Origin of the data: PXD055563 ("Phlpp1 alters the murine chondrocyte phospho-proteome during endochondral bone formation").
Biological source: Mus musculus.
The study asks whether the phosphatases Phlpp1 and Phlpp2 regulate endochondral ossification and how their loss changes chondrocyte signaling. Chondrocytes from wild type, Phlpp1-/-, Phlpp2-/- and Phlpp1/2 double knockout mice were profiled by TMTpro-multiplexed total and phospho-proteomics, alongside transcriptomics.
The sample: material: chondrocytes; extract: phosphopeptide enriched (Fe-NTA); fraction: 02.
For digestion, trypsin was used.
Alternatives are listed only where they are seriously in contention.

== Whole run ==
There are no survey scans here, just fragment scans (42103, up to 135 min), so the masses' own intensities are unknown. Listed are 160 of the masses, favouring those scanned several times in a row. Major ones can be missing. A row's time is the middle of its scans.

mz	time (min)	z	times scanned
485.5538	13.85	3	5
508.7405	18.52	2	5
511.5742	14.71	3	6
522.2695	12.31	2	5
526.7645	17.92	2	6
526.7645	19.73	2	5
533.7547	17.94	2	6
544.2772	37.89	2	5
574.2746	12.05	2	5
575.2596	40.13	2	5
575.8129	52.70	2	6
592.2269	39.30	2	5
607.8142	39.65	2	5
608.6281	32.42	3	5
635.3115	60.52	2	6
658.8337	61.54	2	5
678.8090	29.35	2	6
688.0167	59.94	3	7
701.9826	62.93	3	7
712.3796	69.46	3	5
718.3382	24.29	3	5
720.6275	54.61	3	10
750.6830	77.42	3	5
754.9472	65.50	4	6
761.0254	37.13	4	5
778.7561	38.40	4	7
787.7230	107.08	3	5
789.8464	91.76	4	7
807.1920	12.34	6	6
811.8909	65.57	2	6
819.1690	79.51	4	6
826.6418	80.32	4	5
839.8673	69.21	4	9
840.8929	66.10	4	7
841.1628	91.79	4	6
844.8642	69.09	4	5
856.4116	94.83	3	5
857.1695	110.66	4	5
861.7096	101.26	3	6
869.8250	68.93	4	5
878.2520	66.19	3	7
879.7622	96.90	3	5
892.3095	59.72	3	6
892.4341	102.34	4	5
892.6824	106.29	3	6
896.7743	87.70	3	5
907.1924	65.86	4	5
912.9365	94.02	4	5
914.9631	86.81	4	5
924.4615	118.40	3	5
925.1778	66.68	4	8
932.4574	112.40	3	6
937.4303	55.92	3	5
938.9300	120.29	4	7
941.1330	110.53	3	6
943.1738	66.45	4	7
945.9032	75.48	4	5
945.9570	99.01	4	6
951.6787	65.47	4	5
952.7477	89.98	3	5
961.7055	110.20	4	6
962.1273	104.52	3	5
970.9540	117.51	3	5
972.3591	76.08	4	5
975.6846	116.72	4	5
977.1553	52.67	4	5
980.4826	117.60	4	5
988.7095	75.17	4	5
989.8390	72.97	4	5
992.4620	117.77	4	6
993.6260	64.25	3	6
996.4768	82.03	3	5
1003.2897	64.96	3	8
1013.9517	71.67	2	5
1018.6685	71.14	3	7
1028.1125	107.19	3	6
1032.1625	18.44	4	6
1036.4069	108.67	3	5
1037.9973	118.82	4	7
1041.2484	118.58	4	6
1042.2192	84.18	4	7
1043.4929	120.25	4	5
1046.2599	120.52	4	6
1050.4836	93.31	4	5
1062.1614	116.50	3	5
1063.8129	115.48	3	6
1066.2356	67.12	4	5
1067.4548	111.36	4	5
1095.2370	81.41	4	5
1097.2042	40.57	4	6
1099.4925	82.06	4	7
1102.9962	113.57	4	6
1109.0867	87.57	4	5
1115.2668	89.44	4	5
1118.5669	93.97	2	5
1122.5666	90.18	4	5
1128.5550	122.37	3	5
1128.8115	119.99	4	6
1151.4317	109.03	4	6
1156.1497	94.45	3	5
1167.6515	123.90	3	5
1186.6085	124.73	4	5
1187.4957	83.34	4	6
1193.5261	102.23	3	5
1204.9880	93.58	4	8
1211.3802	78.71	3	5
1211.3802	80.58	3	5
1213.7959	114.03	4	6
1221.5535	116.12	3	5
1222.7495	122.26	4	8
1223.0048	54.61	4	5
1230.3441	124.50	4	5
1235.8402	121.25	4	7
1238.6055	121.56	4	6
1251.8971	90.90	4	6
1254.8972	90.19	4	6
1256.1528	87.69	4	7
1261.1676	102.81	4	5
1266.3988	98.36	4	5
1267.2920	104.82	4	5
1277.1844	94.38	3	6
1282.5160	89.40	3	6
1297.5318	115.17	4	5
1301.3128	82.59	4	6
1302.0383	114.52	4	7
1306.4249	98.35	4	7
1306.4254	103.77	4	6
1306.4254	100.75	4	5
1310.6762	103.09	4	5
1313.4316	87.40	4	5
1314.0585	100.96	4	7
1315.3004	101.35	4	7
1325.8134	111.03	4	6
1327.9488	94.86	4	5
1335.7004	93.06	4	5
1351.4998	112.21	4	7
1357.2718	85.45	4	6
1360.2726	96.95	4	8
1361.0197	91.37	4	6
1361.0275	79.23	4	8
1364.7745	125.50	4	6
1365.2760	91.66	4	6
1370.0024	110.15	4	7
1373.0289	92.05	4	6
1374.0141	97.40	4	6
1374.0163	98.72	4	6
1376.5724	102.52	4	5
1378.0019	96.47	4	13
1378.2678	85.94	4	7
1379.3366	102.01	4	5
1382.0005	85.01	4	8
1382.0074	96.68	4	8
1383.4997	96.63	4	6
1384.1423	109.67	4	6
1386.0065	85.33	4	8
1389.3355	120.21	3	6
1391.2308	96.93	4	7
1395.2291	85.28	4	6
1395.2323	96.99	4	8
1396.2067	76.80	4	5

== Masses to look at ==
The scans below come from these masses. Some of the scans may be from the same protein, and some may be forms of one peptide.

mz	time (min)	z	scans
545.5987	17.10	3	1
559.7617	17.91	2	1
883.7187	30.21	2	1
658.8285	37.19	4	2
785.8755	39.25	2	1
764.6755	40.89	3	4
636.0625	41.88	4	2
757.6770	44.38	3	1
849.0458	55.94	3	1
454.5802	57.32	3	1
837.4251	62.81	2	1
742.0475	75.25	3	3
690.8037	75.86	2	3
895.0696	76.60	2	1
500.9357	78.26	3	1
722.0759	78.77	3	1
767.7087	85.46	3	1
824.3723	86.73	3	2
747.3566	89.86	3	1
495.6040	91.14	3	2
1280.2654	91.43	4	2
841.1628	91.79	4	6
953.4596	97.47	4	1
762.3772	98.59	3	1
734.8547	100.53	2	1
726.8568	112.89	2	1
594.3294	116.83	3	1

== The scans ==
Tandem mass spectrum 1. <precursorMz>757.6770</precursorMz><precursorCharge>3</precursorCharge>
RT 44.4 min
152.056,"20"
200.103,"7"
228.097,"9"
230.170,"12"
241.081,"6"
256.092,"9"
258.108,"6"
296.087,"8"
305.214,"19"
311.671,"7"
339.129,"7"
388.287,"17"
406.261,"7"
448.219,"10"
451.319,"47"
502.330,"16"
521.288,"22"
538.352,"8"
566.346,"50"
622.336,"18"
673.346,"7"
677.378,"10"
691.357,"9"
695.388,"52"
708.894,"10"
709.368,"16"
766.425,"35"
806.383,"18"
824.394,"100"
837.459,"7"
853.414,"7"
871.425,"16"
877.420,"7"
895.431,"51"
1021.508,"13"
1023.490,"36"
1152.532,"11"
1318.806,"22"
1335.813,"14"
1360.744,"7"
Peak assignments: y_1 (451.319); y_2 (566.346); y_3 (695.388); y_4 (766.425); y_5 (837.459); b_1 (406.261); b_2 (521.288); b_3 (622.336); b_4 (709.368); b_5 (824.394); b_6 (895.431); b_7 (1023.490); b_8 (1152.532); y_3-H2O (677.378); y_7-H3PO4 (1021.508); b_4-H2O (691.357); b_5-H2O (806.383); b_6-H2O (877.420); internal AQ (200.103); internal QE (258.108); whole tag (305.214)
Call: [TMTpro]-TDTSDAQEDS[Phospho]AAEDK[TMTpro]
Assignment confidence: 99%

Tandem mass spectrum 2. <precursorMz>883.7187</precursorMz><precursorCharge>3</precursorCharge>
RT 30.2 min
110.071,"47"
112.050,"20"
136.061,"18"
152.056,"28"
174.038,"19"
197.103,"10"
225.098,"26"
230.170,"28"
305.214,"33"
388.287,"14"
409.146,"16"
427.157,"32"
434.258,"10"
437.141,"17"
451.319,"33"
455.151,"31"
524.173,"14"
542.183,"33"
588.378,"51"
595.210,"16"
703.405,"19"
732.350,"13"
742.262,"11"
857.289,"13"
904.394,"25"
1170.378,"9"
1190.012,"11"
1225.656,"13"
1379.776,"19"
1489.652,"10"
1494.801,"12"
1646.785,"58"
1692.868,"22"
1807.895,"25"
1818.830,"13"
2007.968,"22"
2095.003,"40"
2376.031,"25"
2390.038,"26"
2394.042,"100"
Peak assignments: y_1 (451.319); y_12 (1646.785); y_14 (1818.830); b_1 (434.258); b_5-H3PO4 (732.350); b_7-H3PO4 (904.394); imm H (110.071); whole tag (305.214)
Call: [TMTpro]-EGGS[Phospho]DGDHPEREGGEGC[Carbamidomethyl]SK[TMTpro] selected as M+1
Assignment confidence: 50%
Not ruled out: [TMTpro]-EGGSDGDHPEREGGEGC[Carbamidomethyl]S[Phospho]K[TMTpro] selected as M+1 [5%]
The peaks do not settle the modification site.

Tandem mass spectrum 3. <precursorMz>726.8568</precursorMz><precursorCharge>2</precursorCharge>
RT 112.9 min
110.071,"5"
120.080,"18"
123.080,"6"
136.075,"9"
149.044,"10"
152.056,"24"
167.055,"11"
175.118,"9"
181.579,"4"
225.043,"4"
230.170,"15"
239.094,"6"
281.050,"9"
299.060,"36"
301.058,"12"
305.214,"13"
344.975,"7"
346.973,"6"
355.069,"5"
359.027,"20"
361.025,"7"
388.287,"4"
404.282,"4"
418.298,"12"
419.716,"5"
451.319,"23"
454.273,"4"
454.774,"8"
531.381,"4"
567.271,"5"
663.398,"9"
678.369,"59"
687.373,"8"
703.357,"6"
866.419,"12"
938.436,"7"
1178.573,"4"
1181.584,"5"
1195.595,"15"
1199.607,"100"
Peak assignments: y_1 (175.118); y_4 (567.271); b_1 (418.298); b_2 (531.381); imm F (120.080); whole tag (305.214)
Call: [TMTpro]-LLGMS[Phospho]FMNR
Assignment confidence: 90%

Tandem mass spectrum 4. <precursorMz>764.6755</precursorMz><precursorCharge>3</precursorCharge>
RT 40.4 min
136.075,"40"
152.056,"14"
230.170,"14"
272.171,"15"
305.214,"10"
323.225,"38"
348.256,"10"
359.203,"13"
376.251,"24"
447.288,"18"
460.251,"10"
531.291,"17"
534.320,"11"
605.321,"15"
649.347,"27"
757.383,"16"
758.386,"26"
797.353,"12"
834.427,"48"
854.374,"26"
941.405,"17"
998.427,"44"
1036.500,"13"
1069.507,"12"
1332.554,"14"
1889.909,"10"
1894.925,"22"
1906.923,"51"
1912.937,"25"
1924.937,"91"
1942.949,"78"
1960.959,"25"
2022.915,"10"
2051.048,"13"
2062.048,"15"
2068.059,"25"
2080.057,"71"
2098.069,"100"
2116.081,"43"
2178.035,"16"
Peak assignments: y_2 (272.171); y_3 (359.203); y_4 (460.251); y_5 (531.291); y_7 (757.383); b_1 (376.251); b_2 (447.288); b_3 (534.320); b_4 (649.347); b_6 (834.427); a_1 (348.256); imm Y (136.075); whole tag (305.214)
Call: [TMTpro]-AASDGQYENQS[Phospho]PEATSPR
Assignment confidence: 50%
Not ruled out: [TMTpro]-AASDGQY[Phospho]ENQSPEATSPR [45%]
The peaks do not settle the modification site.

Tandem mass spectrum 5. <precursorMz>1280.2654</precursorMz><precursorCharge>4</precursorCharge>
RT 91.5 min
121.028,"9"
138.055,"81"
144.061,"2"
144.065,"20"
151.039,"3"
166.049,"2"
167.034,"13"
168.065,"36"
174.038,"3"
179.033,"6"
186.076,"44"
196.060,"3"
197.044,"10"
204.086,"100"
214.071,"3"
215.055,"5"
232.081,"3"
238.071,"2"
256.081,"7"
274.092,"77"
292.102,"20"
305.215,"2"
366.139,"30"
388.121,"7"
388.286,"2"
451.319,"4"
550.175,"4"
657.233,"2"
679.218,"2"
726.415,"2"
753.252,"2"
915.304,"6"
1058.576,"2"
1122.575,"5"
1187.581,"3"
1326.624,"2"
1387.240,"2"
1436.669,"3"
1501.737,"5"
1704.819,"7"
Peak assignments: nothing assigned
Call: not identified

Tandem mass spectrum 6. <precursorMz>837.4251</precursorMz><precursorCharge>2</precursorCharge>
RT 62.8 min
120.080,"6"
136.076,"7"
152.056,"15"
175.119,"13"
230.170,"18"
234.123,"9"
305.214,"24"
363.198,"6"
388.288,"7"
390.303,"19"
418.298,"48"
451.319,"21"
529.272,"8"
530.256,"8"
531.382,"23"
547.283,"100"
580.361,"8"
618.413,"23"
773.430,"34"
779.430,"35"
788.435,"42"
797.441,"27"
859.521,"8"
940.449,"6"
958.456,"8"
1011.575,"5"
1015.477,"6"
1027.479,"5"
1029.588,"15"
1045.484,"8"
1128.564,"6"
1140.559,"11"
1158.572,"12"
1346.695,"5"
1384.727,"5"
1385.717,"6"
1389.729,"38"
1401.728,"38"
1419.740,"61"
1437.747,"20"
Peak assignments: y_1 (175.119); y_3 (363.198); y_5 (547.283); b_1 (418.298); b_2 (531.382); b_3 (618.413); b_6 (859.521); y_5-H2O (529.272); y_5-NH3 (530.256); y_10-H3PO4 (958.456); y_11-H3PO4 (1045.484); y_12-H3PO4 (1158.572); b_8-H3PO4 (1029.588); a_1 (390.303); parent-H3PO4++ (788.435); whole tag (305.214)
Call: [TMTpro]-IISPGSST[Phospho]PSSTR
Assignment confidence: 80%
Not ruled out: [TMTpro]-IISPGSS[Phospho]TPSSTR [15%]
The peaks do not settle the modification site.

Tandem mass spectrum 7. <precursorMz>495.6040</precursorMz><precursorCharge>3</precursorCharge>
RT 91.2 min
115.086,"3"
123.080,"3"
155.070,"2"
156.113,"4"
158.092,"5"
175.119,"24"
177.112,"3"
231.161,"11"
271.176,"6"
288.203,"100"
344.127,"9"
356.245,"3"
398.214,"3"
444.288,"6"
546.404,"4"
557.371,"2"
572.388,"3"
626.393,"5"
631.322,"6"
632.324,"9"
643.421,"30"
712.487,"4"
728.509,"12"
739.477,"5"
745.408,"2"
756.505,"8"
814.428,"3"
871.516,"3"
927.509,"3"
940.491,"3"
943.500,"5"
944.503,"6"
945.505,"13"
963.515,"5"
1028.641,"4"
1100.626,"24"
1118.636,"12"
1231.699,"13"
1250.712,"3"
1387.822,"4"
Peak assignments: y_1 (175.119); y_2 (288.203); y_5 (631.322); b_1++ (231.161); y_1-NH3 (158.092); y_2-NH3 (271.176); b_2-NH3 (557.371); b_3-H3PO4 (643.421); b_4-H3PO4 (756.505); a_2 (546.404); internal PMD (344.127)
Call: [TMTpro]-RLS[Phospho]LPMDIR
Assignment confidence: 99%

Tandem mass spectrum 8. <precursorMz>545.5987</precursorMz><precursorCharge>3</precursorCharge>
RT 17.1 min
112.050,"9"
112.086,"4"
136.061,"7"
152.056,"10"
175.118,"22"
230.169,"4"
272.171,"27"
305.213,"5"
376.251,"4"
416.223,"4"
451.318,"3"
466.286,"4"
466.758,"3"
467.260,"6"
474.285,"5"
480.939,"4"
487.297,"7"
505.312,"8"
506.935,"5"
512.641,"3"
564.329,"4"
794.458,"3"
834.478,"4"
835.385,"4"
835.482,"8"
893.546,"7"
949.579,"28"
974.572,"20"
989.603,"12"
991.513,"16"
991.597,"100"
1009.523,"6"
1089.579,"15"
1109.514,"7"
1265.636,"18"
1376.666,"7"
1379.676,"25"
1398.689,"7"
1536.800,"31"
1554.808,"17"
Peak assignments: y_1 (175.118); y_2 (272.171); b_1 (376.251); b_3 (564.329); b_11-H3PO4 (1265.636); imm R-NH3 (112.086); whole tag (305.213)
Call: [TMTpro]-ASTSSSGSARS[Phospho]PR
Assignment confidence: 40%

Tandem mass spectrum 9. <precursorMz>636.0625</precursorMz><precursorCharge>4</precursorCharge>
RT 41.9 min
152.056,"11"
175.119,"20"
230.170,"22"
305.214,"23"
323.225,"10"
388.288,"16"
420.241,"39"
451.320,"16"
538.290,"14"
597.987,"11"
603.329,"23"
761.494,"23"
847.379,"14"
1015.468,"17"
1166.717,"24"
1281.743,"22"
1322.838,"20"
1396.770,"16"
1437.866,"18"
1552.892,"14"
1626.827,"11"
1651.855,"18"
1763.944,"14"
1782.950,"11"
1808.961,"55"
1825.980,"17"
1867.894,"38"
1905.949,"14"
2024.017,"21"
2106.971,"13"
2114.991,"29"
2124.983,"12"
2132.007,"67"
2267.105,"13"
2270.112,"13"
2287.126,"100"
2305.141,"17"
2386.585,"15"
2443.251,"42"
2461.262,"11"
Peak assignments: y_1 (175.119); y_4 (761.494); y_6 (1322.838); y_7 (1437.866); y_8 (1552.892); y_10 (1782.950); b_1 (420.241); y_13-H3PO4 (2024.017); whole tag (305.214)
Call: [TMTpro]-N[Deamidated]GS[Phospho]DDDDDEK[TMTpro]PGK[TMTpro]R
Assignment confidence: 80%

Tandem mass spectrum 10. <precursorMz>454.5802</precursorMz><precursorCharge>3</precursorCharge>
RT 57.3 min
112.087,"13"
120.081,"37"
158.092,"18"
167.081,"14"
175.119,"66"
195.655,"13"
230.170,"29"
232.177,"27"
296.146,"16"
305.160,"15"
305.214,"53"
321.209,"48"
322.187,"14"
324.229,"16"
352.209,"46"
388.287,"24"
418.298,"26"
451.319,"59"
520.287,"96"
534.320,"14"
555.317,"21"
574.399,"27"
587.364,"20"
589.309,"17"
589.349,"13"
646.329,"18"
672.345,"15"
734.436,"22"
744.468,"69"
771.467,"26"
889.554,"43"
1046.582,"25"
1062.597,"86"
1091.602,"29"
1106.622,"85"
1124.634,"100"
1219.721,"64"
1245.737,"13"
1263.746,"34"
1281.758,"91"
Peak assignments: y_1 (175.119); y_2 (322.187); y_4 (520.287); b_1 (418.298); b_2 (574.399); y_1-NH3 (158.092); y_2-NH3 (305.160); y_5-H3PO4 (589.309); b_4-H3PO4 (744.468); imm R-NH3 (112.087); imm F (120.081); whole tag (305.214)
Call: [TMTpro]-IRTS[Phospho]PTFR
Assignment confidence: 95%

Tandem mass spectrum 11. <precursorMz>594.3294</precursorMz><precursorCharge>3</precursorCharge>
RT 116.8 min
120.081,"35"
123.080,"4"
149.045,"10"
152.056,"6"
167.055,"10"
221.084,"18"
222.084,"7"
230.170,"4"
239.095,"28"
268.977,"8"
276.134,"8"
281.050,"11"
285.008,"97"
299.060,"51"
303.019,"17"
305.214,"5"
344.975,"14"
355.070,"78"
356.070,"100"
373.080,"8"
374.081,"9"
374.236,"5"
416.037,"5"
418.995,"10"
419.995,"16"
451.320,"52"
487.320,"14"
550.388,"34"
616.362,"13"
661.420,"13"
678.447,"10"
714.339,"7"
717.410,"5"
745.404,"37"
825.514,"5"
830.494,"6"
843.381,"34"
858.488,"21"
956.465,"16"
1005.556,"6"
Peak assignments: y_1 (451.320); y_2 (550.388); y_3 (678.447); y_4 (825.514); b_3 (714.339); b_4 (843.381); b_5 (956.465); y_3-NH3 (661.420); b_2-H3PO4 (487.320); b_3-H3PO4 (616.362); b_4-H3PO4 (745.404); b_5-H3PO4 (858.488); b_6-H3PO4 (1005.556); imm F (120.081); whole tag (305.214)
Call: [TMTpro]-S[Phospho]LEELFQVK[TMTpro]
Assignment confidence: 99%

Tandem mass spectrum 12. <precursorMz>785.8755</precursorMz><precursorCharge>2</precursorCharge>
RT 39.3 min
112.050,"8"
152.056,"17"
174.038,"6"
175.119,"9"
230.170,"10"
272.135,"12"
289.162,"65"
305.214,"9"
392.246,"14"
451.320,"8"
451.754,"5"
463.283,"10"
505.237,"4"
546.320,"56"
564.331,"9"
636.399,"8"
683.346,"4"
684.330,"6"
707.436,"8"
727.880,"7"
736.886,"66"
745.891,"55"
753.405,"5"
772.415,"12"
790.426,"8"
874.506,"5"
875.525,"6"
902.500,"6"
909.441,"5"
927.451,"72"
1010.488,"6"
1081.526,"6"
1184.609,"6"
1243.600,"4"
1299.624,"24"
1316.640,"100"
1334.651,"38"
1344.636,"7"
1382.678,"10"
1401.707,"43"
Peak assignments: y_1 (175.119); y_2 (289.162); y_4 (505.237); y_8 (927.451); b_1 (392.246); b_2 (463.283); y_2-NH3 (272.135); y_6-H2O (683.346); y_6-NH3 (684.330); y_8-H2O (909.441); y_9-H3PO4 (1010.488); y_10-H3PO4 (1081.526); b_3-H3PO4 (546.320); b_5-H3PO4 (772.415); b_9-H3PO4 (1184.609); parent-H3PO4++ (736.886); whole tag (305.214)
Call: [TMTpro]-SAT[Phospho]PEPVTDNR
Assignment confidence: 99%

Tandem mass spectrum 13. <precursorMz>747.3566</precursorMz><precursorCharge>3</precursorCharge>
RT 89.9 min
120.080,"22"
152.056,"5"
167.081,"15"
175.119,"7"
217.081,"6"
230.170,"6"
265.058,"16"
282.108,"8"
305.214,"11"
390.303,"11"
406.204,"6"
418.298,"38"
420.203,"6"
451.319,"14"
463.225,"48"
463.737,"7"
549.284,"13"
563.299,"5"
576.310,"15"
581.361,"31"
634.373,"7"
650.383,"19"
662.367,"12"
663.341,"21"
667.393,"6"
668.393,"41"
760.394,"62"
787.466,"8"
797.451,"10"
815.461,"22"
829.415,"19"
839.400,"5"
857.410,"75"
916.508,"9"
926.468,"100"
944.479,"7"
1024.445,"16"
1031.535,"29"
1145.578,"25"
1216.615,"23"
Peak assignments: y_1 (175.119); y_4 (406.204); y_5 (463.225); y_6 (576.310); y_7 (663.341); y_8 (760.394); y_10 (1024.445); b_1 (418.298); b_2 (581.361); b_3 (668.393); b_4 (815.461); b_5 (916.508); b_6 (1031.535); b_7 (1145.578); b_8 (1216.615); y_9-H3PO4 (829.415); y_10-H3PO4 (926.468); y_10-H3PO4++ (463.737); b_3-H2O (650.383); b_4-H2O (797.451); a_1 (390.303); a_4 (787.466); internal TD (217.081); internal PS[Phospho] (265.058); imm F (120.080); whole tag (305.214)
Call: [TMTpro]-IYSFTDNAPS[Phospho]PSIGGSSR
Assignment confidence: 99%

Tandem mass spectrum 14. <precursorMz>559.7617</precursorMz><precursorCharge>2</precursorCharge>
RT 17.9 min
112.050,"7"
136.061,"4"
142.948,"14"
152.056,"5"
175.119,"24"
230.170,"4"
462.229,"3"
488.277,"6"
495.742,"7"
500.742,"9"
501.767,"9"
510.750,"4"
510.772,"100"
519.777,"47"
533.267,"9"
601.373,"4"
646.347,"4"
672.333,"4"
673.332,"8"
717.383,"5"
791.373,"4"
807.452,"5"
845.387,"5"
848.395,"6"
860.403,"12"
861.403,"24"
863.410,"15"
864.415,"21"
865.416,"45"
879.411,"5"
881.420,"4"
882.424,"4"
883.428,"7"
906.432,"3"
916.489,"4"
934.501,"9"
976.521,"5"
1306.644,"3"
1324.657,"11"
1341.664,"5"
Peak assignments: y_1 (175.119); y_4 (462.229); y_5 (533.267); b_2-H3PO4 (488.277); b_4-H3PO4 (646.347); b_5-H3PO4 (717.383); parent-H3PO4++ (510.772)
Call: [TMTpro]-NS[Phospho]ASAER
Assignment confidence: 99%

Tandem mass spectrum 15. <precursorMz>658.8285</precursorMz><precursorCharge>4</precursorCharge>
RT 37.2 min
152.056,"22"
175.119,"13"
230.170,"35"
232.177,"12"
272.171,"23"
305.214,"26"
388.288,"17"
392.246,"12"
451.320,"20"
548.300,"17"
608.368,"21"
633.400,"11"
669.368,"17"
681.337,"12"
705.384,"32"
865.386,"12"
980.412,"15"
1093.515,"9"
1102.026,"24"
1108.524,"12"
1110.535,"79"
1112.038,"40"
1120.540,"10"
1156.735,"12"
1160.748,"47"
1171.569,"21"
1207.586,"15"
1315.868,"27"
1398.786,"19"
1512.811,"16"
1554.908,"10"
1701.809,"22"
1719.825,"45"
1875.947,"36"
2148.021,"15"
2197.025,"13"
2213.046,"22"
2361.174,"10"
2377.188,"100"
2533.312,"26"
Peak assignments: y_1 (451.320); y_7 (1554.908); b_1 (392.246); b_4 (681.337); y_13-H2O++ (1112.038); b_3-H2O (548.300); b_6-H3PO4 (865.386); b_7-H3PO4 (980.412); whole tag (305.214)
Call: [TMTpro]-SSSDS[Phospho]DDEERK[TMTpro]QEK[TMTpro]
Assignment confidence: 85%

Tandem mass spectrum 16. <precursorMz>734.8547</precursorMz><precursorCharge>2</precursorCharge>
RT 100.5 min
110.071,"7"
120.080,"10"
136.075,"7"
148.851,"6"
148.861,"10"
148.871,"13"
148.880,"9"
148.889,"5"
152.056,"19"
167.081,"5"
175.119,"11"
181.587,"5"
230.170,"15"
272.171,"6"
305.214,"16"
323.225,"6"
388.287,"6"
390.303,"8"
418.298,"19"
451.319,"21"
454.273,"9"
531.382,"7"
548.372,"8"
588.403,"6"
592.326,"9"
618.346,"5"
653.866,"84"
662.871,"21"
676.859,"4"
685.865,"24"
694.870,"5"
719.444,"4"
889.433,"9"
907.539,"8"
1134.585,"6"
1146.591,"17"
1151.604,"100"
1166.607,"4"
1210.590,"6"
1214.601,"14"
Against scan 3, this peptide measures about 16.00 Da heavier. The peaks in common include scan 3's b_1, b_2 and y_1.
Peak assignments: y_1 (175.119); b_1 (418.298); b_2 (531.382); b_3 (588.403); b_4 (719.444); a_1 (390.303); parent-H3PO4++ (685.865); imm F (120.080); whole tag (305.214)
Call: [TMTpro]-LLGMS[Phospho]FM[Oxidation]NR
Assignment confidence: 95%

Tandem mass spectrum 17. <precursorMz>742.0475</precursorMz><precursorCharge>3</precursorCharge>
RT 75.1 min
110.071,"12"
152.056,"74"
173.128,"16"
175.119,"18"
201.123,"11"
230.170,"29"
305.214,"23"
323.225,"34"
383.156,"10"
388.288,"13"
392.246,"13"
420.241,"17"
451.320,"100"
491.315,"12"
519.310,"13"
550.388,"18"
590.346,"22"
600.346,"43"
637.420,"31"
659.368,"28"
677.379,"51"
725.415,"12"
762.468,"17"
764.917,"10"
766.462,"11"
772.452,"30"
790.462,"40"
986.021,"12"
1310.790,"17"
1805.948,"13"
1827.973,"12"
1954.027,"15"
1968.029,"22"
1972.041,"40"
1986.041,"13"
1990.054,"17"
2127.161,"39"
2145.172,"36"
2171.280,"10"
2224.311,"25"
Peak assignments: y_1 (451.320); y_2 (550.388); y_3 (637.420); y_4 (766.462); b_1 (420.241); b_2 (519.310); b_3 (590.346); b_4 (677.379); b_5 (790.462); b_4-H2O (659.368); b_5-H2O (772.452); a_1 (392.246); a_2 (491.315); a_5 (762.468); whole tag (305.214)
Call: [TMTpro]-DVASIPSES[Phospho]STESVK[TMTpro]
Assignment confidence: 30%
Not ruled out: [TMTpro]-DVASIPS[Phospho]ESSTESVK[TMTpro] [30%]; [TMTpro]-DVASIPSESS[Phospho]TESVK[TMTpro] [25%]; [TMTpro]-DVASIPSESST[Phospho]ESVK[TMTpro] [15%]
The peaks do not settle the modification site.

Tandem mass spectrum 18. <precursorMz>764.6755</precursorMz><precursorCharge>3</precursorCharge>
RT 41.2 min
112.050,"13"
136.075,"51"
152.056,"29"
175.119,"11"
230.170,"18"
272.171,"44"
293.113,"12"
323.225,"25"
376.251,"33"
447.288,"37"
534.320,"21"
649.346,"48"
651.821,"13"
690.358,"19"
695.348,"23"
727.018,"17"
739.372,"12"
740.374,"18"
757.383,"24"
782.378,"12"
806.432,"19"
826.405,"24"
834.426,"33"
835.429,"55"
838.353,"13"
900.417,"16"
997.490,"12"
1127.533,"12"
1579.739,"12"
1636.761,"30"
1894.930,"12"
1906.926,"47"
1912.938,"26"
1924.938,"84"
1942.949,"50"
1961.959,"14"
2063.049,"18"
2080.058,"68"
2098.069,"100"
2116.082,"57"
Peak assignments: y_1 (175.119); y_2 (272.171); y_7 (757.383); b_1 (376.251); b_2 (447.288); b_3 (534.320); b_4 (649.346); b_6 (834.426); b_7 (997.490); y_7-H2O (739.372); y_8-H3PO4 (826.405); a_6 (806.432); imm Y (136.075)
Call: [TMTpro]-AASDGQYENQS[Phospho]PEATSPR
Assignment confidence: 65%
Not ruled out: [TMTpro]-AASDGQYENQSPEATS[Phospho]PR [30%]
The peaks do not settle the modification site.

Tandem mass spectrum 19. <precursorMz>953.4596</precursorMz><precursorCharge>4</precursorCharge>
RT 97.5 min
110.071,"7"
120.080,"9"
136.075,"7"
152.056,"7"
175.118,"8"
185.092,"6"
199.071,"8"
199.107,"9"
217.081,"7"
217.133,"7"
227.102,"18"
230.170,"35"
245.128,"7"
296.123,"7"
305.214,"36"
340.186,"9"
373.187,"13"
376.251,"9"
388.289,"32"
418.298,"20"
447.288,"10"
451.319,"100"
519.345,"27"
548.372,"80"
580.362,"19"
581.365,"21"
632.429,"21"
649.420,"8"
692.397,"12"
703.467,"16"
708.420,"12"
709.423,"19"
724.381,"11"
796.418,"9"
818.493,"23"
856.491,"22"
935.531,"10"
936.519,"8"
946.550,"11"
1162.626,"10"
Peak assignments: y_1 (451.319); y_2 (548.372); y_3 (649.420); b_1 (418.298); b_2 (519.345); b_3 (632.429); b_4 (703.467); b_5 (818.493); b_6 (946.550); b_8 (1162.626); internal PS (185.092); internal SE-H2O (199.071); internal TP (199.107); internal SE (217.081); internal FP-CO (217.133); internal EP (227.102); internal FP (245.128); internal PEL (340.186); imm F (120.080); whole tag (305.214)
Call: [TMTpro]-ITIADQSEPSEENTSTENFPELQS[Phospho]ETPK[TMTpro] selected as M+1
Assignment confidence: 50%
Not ruled out: [TMTpro]-ITIADQSEPS[Phospho]EENTSTENFPELQSETPK[TMTpro] selected as M+1 [15%]; [TMTpro]-ITIADQSEPSEENTS[Phospho]TENFPELQSETPK[TMTpro] selected as M+1 [10%]; [TMTpro]-ITIADQSEPSEENT[Phospho]STENFPELQSETPK[TMTpro] selected as M+1 [5%]
The peaks do not settle the modification site.

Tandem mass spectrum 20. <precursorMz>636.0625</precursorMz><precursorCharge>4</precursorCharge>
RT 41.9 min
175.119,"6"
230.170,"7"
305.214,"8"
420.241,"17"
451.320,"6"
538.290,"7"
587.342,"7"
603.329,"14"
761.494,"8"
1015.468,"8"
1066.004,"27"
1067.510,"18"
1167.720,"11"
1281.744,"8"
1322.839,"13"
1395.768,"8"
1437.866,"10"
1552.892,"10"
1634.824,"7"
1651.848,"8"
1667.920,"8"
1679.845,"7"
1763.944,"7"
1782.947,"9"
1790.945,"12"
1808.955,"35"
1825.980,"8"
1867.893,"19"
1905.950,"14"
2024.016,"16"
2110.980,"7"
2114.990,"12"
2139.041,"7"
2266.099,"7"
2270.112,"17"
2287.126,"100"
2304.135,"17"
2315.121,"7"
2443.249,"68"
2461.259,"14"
Peak assignments: y_1 (175.119); y_4 (761.494); y_6 (1322.839); y_7 (1437.866); y_8 (1552.892); y_9 (1667.920); y_10 (1782.947); b_1 (420.241); y_13-H3PO4 (2024.016); whole tag (305.214)
Call: [TMTpro]-N[Deamidated]GS[Phospho]DDDDDEK[TMTpro]PGK[TMTpro]R
Assignment confidence: 90%

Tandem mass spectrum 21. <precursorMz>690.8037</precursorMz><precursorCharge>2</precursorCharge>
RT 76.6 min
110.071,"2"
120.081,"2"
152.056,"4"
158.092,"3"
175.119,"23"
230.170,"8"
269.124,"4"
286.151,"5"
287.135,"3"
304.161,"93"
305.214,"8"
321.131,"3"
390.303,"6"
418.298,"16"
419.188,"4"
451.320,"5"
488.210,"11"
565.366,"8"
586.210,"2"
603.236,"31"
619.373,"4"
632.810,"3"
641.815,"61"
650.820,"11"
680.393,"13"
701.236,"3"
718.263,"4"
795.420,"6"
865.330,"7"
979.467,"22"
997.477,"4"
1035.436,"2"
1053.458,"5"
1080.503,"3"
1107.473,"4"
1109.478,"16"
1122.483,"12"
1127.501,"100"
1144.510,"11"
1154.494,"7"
Peak assignments: y_1 (175.119); y_2 (304.161); y_3 (419.188); b_1 (418.298); b_2 (565.366); b_3 (680.393); b_4 (795.420); y_1-NH3 (158.092); y_2-H2O (286.151); y_2-NH3 (287.135); y_4-H3PO4 (488.210); y_5-H3PO4 (603.236); y_6-H3PO4 (718.263); y_7-H3PO4 (865.330); b_6-H3PO4 (979.467); a_1 (390.303); parent-H3PO4++ (641.815); imm F (120.081); whole tag (305.214)
Call: [TMTpro]-LFDDS[Phospho]DER
Assignment confidence: 99%

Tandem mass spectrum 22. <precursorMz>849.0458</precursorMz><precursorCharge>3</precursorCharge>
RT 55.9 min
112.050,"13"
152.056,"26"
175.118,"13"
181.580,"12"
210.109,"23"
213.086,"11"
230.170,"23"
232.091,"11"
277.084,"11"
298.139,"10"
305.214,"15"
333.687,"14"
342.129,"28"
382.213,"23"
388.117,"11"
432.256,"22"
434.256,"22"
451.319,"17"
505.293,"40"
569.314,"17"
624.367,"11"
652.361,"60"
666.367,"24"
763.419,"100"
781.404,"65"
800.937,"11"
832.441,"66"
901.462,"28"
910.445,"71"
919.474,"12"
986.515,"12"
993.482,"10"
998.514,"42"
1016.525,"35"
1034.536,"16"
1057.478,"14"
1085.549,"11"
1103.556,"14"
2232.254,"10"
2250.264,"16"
Peak assignments: y_1 (175.118); y_4 (432.256); y_5 (569.314); y_6 (666.367); y_6++ (333.687); y_7 (763.419); y_7++ (382.213); b_1 (434.256); b_2 (505.293); b_3 (652.361); b_4 (781.404); b_5 (910.445); b_6 (1057.478); y_8-H3PO4 (832.441); y_9-H3PO4 (919.474); y_10-H3PO4 (1016.525); y_11-H3PO4 (1103.556); b_6-CH4SO (993.482); a_3 (624.367); internal EM[Oxidation] (277.084); whole tag (305.214)
Call: [TMTpro]-EAFEEM[Oxidation]EGTSPSS[Phospho]PPHSVAR
Assignment confidence: 90%
Not ruled out: [TMTpro]-EAFEEM[Oxidation]EGTS[Phospho]PSSPPHSVAR [5%]
The peaks do not settle the modification site.

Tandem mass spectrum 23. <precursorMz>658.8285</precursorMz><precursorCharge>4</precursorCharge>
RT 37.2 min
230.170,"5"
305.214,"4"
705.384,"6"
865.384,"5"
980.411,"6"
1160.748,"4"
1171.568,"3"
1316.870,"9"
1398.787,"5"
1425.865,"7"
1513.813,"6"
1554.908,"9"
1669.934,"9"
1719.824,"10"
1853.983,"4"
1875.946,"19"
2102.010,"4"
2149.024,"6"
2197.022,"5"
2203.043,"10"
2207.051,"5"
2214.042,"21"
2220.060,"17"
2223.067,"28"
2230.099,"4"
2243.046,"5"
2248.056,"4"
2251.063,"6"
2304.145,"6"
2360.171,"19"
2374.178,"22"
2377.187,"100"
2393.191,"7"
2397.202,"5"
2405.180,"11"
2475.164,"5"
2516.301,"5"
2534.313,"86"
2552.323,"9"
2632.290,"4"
Peak assignments: y_6 (1425.865); y_7 (1554.908); y_8 (1669.934); y_10-H2O (1853.983); b_6-H3PO4 (865.384); b_7-H3PO4 (980.411); parent (2632.290); whole tag (305.214)
Call: [TMTpro]-S[Phospho]SSDSDDEERK[TMTpro]QEK[TMTpro]
Assignment confidence: 15%
Not ruled out: [TMTpro]-SS[Phospho]SDSDDEERK[TMTpro]QEK[TMTpro] [15%]; [TMTpro]-SSS[Phospho]DSDDEERK[TMTpro]QEK[TMTpro] [15%]; [TMTpro]-SSSDS[Phospho]DDEERK[TMTpro]QEK[TMTpro] [15%]
The peaks do not settle the modification site.

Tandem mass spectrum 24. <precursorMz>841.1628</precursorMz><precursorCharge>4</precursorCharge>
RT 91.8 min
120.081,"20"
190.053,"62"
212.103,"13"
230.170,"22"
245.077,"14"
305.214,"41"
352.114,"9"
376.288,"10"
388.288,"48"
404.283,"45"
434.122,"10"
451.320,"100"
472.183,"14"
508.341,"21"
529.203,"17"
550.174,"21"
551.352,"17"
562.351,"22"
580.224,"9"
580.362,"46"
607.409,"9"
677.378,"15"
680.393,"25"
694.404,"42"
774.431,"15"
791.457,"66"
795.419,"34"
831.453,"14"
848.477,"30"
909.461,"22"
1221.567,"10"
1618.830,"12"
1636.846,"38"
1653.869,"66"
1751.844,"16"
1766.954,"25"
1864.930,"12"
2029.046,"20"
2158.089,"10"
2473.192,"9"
Peak assignments: y_1 (451.320); y_2 (580.362); y_3 (694.404); y_4 (791.457); y_5 (848.477); b_1 (404.283); b_2 (551.352); b_3 (680.393); b_4 (795.419); b_5 (909.461); b_9 (1751.844); b_10 (1864.930); y_2-H2O (562.351); y_3-NH3 (677.378); y_4-NH3 (774.431); y_5-NH3 (831.453); b_8-H3PO4 (1221.567); b_9-H3PO4 (1653.869); b_10-H3PO4 (1766.954); b_12-H3PO4 (2029.046); b_13-H3PO4 (2158.089); b_16-H3PO4 (2473.192); a_1 (376.288); internal PN (212.103); internal ED (245.077); imm F (120.081); whole tag (305.214)
Call: [TMTpro]-VFEDNS[Phospho]NEK[TMTpro]LFDEEEGPNEK[TMTpro]
Assignment confidence: 99%

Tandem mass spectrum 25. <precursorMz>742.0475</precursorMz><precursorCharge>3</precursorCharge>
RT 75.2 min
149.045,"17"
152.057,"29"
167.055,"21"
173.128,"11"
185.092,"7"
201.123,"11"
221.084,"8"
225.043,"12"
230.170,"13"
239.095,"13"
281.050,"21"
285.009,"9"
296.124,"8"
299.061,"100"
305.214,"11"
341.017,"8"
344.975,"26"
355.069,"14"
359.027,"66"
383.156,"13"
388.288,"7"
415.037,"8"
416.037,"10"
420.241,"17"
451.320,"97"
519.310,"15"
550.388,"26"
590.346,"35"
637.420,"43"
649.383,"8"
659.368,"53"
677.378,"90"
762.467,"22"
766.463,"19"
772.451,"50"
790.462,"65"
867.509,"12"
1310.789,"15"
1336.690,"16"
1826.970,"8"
Peak assignments: y_1 (451.320); y_2 (550.388); y_3 (637.420); y_4 (766.463); y_5 (867.509); b_1 (420.241); b_2 (519.310); b_3 (590.346); b_4 (677.378); b_5 (790.462); y_10-H3PO4 (1336.690); b_4-H2O (659.368); b_5-H2O (772.451); a_4 (649.383); a_5 (762.467); internal SI-CO (173.128); internal SI (201.123); whole tag (305.214)
Call: [TMTpro]-DVASIPS[Phospho]ESSTESVK[TMTpro]
Assignment confidence: 40%
Not ruled out: [TMTpro]-DVASIPSES[Phospho]STESVK[TMTpro] [30%]; [TMTpro]-DVASIPSESS[Phospho]TESVK[TMTpro] [25%]
The peaks do not settle the modification site.

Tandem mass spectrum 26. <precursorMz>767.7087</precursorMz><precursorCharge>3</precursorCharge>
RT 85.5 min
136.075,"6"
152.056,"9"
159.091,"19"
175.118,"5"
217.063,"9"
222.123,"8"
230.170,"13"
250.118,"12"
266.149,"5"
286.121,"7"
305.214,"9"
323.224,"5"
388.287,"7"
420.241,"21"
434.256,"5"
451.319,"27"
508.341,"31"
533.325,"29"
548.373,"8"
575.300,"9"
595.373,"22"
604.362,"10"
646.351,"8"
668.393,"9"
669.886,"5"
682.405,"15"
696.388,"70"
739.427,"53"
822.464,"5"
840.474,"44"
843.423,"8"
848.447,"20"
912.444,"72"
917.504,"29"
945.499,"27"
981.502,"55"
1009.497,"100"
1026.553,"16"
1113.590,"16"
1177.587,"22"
Peak assignments: y_1 (451.319); y_2 (508.341); y_3 (595.373); y_4 (682.405); y_5 (739.427); y_6 (840.474); y_7 (1026.553); y_10++ (646.351); b_1 (420.241); b_2 (533.325); b_3 (696.388); b_4 (843.423); y_6-H2O (822.464); b_5-H3PO4 (912.444); b_6-H3PO4 (1009.497); b_8-H3PO4 (1177.587); a_3 (668.393); internal PPA (266.149); imm Y (136.075); imm W (159.091); whole tag (305.214)
Call: [TMTpro]-DIYM[Oxidation]S[Phospho]PPAWTGSSGK[TMTpro]
Assignment confidence: 99%

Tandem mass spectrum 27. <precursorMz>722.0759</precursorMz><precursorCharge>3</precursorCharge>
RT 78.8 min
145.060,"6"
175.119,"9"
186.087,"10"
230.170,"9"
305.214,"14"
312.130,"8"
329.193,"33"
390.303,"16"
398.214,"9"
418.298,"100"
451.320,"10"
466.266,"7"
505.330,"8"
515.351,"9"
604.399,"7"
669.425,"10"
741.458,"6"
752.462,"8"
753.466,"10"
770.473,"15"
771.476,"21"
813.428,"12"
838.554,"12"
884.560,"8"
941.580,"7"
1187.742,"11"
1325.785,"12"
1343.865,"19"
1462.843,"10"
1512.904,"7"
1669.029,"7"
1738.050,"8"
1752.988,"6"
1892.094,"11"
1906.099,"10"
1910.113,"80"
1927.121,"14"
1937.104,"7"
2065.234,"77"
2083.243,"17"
Peak assignments: y_1 (175.119); y_3 (329.193); b_1 (418.298); b_2 (505.330); b_3 (604.399); b_4 (741.458); b_7 (1343.865); b_10 (1669.029); y_4-H3PO4 (398.214); y_10-H3PO4 (1325.785); y_11-H3PO4 (1462.843); b_11-H3PO4 (1738.050); a_1 (390.303); whole tag (305.214)
Call: [TMTpro]-LSVHGLK[TMTpro]PLDS[Phospho]PGR
Assignment confidence: 99%

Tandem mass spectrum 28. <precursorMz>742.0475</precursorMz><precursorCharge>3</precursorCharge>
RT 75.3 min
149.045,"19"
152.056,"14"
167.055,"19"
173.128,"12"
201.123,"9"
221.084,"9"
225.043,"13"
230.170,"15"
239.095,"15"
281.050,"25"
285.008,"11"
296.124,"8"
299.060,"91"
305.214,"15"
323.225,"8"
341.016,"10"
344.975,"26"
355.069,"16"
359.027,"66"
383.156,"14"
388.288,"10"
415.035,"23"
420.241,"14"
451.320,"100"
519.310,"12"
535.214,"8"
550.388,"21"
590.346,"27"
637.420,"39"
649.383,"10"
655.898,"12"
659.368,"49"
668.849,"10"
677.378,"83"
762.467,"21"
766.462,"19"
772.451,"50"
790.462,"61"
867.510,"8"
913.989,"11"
Peak assignments: y_1 (451.320); y_2 (550.388); y_3 (637.420); y_4 (766.462); y_5 (867.510); b_1 (420.241); b_2 (519.310); b_3 (590.346); b_4 (677.378); b_5 (790.462); y_10-H3PO4++ (668.849); b_4-H2O (659.368); b_5-H2O (772.451); a_4 (649.383); a_5 (762.467); internal SI-CO (173.128); internal SI (201.123); whole tag (305.214)
Call: [TMTpro]-DVASIPS[Phospho]ESSTESVK[TMTpro]
Assignment confidence: 40%
Not ruled out: [TMTpro]-DVASIPSES[Phospho]STESVK[TMTpro] [30%]; [TMTpro]-DVASIPSESS[Phospho]TESVK[TMTpro] [25%]
The peaks do not settle the modification site.

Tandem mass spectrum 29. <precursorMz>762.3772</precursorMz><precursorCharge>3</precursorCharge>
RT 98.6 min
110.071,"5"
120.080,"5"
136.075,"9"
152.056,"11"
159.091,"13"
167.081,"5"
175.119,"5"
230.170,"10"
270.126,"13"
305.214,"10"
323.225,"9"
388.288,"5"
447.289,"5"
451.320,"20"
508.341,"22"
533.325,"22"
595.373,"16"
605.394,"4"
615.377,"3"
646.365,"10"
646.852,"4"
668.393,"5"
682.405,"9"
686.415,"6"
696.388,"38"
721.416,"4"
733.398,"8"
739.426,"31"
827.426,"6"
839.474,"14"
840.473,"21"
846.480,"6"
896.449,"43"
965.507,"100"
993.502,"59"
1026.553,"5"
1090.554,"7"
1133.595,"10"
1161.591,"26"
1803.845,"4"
Compared with scan 26, this peptide measures about 15.99 Da lighter. Shared peaks include that scan's b_3, y_1, y_2, y_3, y_4, y_5, y_6 and y_7. Moved by the same mass: that scan's b_4 to 827.426.
Peak assignments: y_1 (451.320); y_2 (508.341); y_3 (595.373); y_4 (682.405); y_5 (739.426); y_6 (840.473); y_7 (1026.553); b_2 (533.325); b_3 (696.388); b_4 (827.426); y_5-H2O (721.416); b_5-H3PO4 (896.449); b_6-H3PO4 (993.502); b_7-H3PO4 (1090.554); b_8-H3PO4 (1161.591); a_3 (668.393); imm Y (136.075); imm W (159.091); whole tag (305.214)
Call: [TMTpro]-DIYMS[Phospho]PPAWTGSSGK[TMTpro]
Assignment confidence: 99%

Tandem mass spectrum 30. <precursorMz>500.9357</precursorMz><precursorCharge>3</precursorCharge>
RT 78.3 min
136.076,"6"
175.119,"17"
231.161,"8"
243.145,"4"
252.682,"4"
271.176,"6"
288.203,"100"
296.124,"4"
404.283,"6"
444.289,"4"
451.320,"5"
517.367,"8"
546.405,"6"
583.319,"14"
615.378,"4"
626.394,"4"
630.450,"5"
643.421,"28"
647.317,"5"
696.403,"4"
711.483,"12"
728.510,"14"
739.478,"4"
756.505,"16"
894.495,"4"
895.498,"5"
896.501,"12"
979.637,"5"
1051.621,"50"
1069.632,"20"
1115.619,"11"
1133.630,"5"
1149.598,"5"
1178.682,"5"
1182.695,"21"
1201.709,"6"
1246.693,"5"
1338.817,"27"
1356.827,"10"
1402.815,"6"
Relative to scan 7, the neutral mass is about 16.00 Da heavier. Shared peaks include that scan's b_1++, y_1 and y_2. Shifted by that mass: scan 7's y_5 to 647.317.
Peak assignments: y_1 (175.119); y_2 (288.203); y_5 (647.317); b_1++ (231.161); y_2-NH3 (271.176); y_5-CH4SO (583.319); y_6-CH4SO (696.403); b_3-H3PO4 (643.421); b_4-H3PO4 (756.505); b_7-H3PO4 (1115.619); b_7-CH4SO (1149.598); a_2 (546.405)
Call: [TMTpro]-RLS[Phospho]LPM[Oxidation]DIR
Assignment confidence: 99%

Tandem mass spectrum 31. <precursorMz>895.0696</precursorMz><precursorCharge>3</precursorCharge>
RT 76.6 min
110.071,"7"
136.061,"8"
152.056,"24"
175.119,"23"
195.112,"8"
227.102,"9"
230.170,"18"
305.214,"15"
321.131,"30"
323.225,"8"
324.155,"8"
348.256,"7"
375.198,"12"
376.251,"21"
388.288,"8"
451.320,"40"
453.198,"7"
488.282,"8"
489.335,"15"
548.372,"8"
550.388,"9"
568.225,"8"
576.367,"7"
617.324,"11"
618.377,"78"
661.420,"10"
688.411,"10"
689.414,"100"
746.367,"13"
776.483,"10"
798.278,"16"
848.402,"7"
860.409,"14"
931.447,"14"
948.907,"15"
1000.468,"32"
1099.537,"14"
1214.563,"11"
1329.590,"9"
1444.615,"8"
Peak assignments: y_1 (175.119); y_3 (375.198); y_4 (488.282); y_5 (617.324); y_6 (746.367); y_7 (860.409); y_8 (931.447); b_1 (376.251); b_2 (489.335); b_3 (618.377); b_4 (689.414); y_9-H3PO4 (1000.468); y_10-H3PO4 (1099.537); y_11-H3PO4 (1214.563); y_12-H3PO4 (1329.590); y_13-H3PO4 (1444.615); y_17-H3PO4++ (948.907); a_1 (348.256); a_4 (661.420); internal PP (195.112); internal PE (227.102); internal PPE (324.155); internal PPEE (453.198); internal PPEED (568.225); whole tag (305.214)
Call: [TMTpro]-ALEAPPEEDDDVS[Phospho]ANEELAER
Assignment confidence: 99%

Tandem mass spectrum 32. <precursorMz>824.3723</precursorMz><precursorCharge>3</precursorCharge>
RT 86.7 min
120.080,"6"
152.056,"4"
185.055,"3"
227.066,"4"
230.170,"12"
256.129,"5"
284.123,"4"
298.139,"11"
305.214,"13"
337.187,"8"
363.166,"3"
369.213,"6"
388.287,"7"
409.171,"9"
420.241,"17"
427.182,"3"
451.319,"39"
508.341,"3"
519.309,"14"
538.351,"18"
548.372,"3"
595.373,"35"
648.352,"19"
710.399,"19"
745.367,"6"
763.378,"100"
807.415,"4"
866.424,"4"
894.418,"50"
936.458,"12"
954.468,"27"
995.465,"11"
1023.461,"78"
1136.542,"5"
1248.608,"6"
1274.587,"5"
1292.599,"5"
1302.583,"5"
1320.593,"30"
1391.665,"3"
Peak assignments: y_1 (451.319); y_2 (538.351); y_3 (595.373); y_4 (710.399); y_6 (954.468); b_1 (420.241); b_2 (519.309); b_3 (648.352); b_4 (763.378); b_5 (894.418); b_6 (1023.461); b_7 (1136.542); y_5-H2O (807.415); y_6-H2O (936.458); b_4-H2O (745.367); b_9-H3PO4 (1320.593); a_5 (866.424); a_6 (995.465); whole tag (305.214)
Call: [TMTpro]-DVEDMELS[Phospho]DVEDDGSK[TMTpro]
Assignment confidence: 99%

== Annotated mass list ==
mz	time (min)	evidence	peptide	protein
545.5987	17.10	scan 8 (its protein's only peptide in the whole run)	[TMTpro]-ASTSSSGSARS[Phospho]PR (only a guess)	Elfn1, if the peptide is right (rests on one peptide)
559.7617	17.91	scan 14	[TMTpro]-NS[Phospho]ASAER	Rbm15
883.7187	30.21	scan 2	[TMTpro]-EGGS[Phospho]DGDHPEREGGEGC[Carbamidomethyl]SK[TMTpro] selected as M+1 (uncertain)	Htatsf1, if the peptide is right
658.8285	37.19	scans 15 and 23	[TMTpro]-SSSDS[Phospho]DDEERK[TMTpro]QEK[TMTpro]	Slu7
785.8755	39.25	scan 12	[TMTpro]-SAT[Phospho]PEPVTDNR	Rprd2
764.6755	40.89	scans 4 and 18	[TMTpro]-AASDGQYENQS[Phospho]PEATSPR (site uncertain)	Tns1
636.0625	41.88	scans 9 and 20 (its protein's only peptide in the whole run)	[TMTpro]-N[Deamidated]GS[Phospho]DDDDDEK[TMTpro]PGK[TMTpro]R	Ubn2 (rests on one peptide)
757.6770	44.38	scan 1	[TMTpro]-TDTSDAQEDS[Phospho]AAEDK[TMTpro]	Dzip3
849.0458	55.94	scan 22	[TMTpro]-EAFEEM[Oxidation]EGTSPSS[Phospho]PPHSVAR (site uncertain)	Tns1
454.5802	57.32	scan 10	[TMTpro]-IRTS[Phospho]PTFR	Rpl23a
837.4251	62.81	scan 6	[TMTpro]-IISPGSST[Phospho]PSSTR (site uncertain)	Rprd2
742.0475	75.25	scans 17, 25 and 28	[TMTpro]-DVASIPS[Phospho]ESSTESVK[TMTpro] (site uncertain)	Dzip3
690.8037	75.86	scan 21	[TMTpro]-LFDDS[Phospho]DER	Htatsf1
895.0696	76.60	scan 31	[TMTpro]-ALEAPPEEDDDVS[Phospho]ANEELAER	Zrsr2-ps1
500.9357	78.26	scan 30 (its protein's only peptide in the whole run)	[TMTpro]-RLS[Phospho]LPM[Oxidation]DIR	Cdk18 (rests on one peptide)
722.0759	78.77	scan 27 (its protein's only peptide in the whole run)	[TMTpro]-LSVHGLK[TMTpro]PLDS[Phospho]PGR	Trip11 (rests on one peptide)
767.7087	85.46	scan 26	[TMTpro]-DIYM[Oxidation]S[Phospho]PPAWTGSSGK[TMTpro]	Zrsr2-ps1
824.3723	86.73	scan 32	[TMTpro]-DVEDMELS[Phospho]DVEDDGSK[TMTpro]	Rprd2
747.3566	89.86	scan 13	[TMTpro]-IYSFTDNAPS[Phospho]PSIGGSSR	Znf609
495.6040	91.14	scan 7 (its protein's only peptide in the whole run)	[TMTpro]-RLS[Phospho]LPMDIR	Cdk18 (rests on one peptide)
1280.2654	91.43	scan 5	not assigned	-
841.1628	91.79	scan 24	[TMTpro]-VFEDNS[Phospho]NEK[TMTpro]LFDEEEGPNEK[TMTpro]	Htatsf1
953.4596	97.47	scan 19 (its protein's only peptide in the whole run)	[TMTpro]-ITIADQSEPSEENTSTENFPELQS[Phospho]ETPK[TMTpro] selected as M+1 (uncertain)	Polr2m, if the peptide is right (rests on one peptide)
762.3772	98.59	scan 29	[TMTpro]-DIYMS[Phospho]PPAWTGSSGK[TMTpro]	Zrsr2-ps1
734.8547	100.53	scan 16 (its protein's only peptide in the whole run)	[TMTpro]-LLGMS[Phospho]FM[Oxidation]NR	Lnpep (rests on one peptide)
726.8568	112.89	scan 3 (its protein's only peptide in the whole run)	[TMTpro]-LLGMS[Phospho]FMNR	Lnpep (rests on one peptide)
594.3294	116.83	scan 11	[TMTpro]-S[Phospho]LEELFQVK[TMTpro]	Cgnl1

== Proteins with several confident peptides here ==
- Scans 1, 17, 25 and 28: 2 peptides of E3 ubiquitin-protein ligase DZIP3 (Dzip3, Q7TPV2). These scans cover residues 637-651 and 706-720 of its 1204 residues.
- Scans 4, 18 and 22: 2 peptides of Tensin-1 (Tns1, E9Q0S6). These scans cover residues 1052-1069 and 1106-1125 of its 1888 residues.
- Scans 6, 12 and 32: 3 peptides of Regulation of nuclear pre-mRNA domain-containing protein 2 (Rprd2, Q6NXI6). These scans cover residues 374-400 and 775-787 of its 1469 residues.
- Scans 21 and 24: 2 peptides of 17S U2 SnRNP complex component HTATSF1 (Htatsf1, Q8BGC0). These scans cover residues 700-727 of its 757 residues. Scan 2 may belong here too.
- Scans 26, 29 and 31: 2 peptides of U2 small nuclear ribonucleoprotein auxiliary factor 35 kDa subunit-related protein 2-like (Zrsr2-ps1, Q64707). These scans cover residues 38-58 and 336-350 of its 428 residues.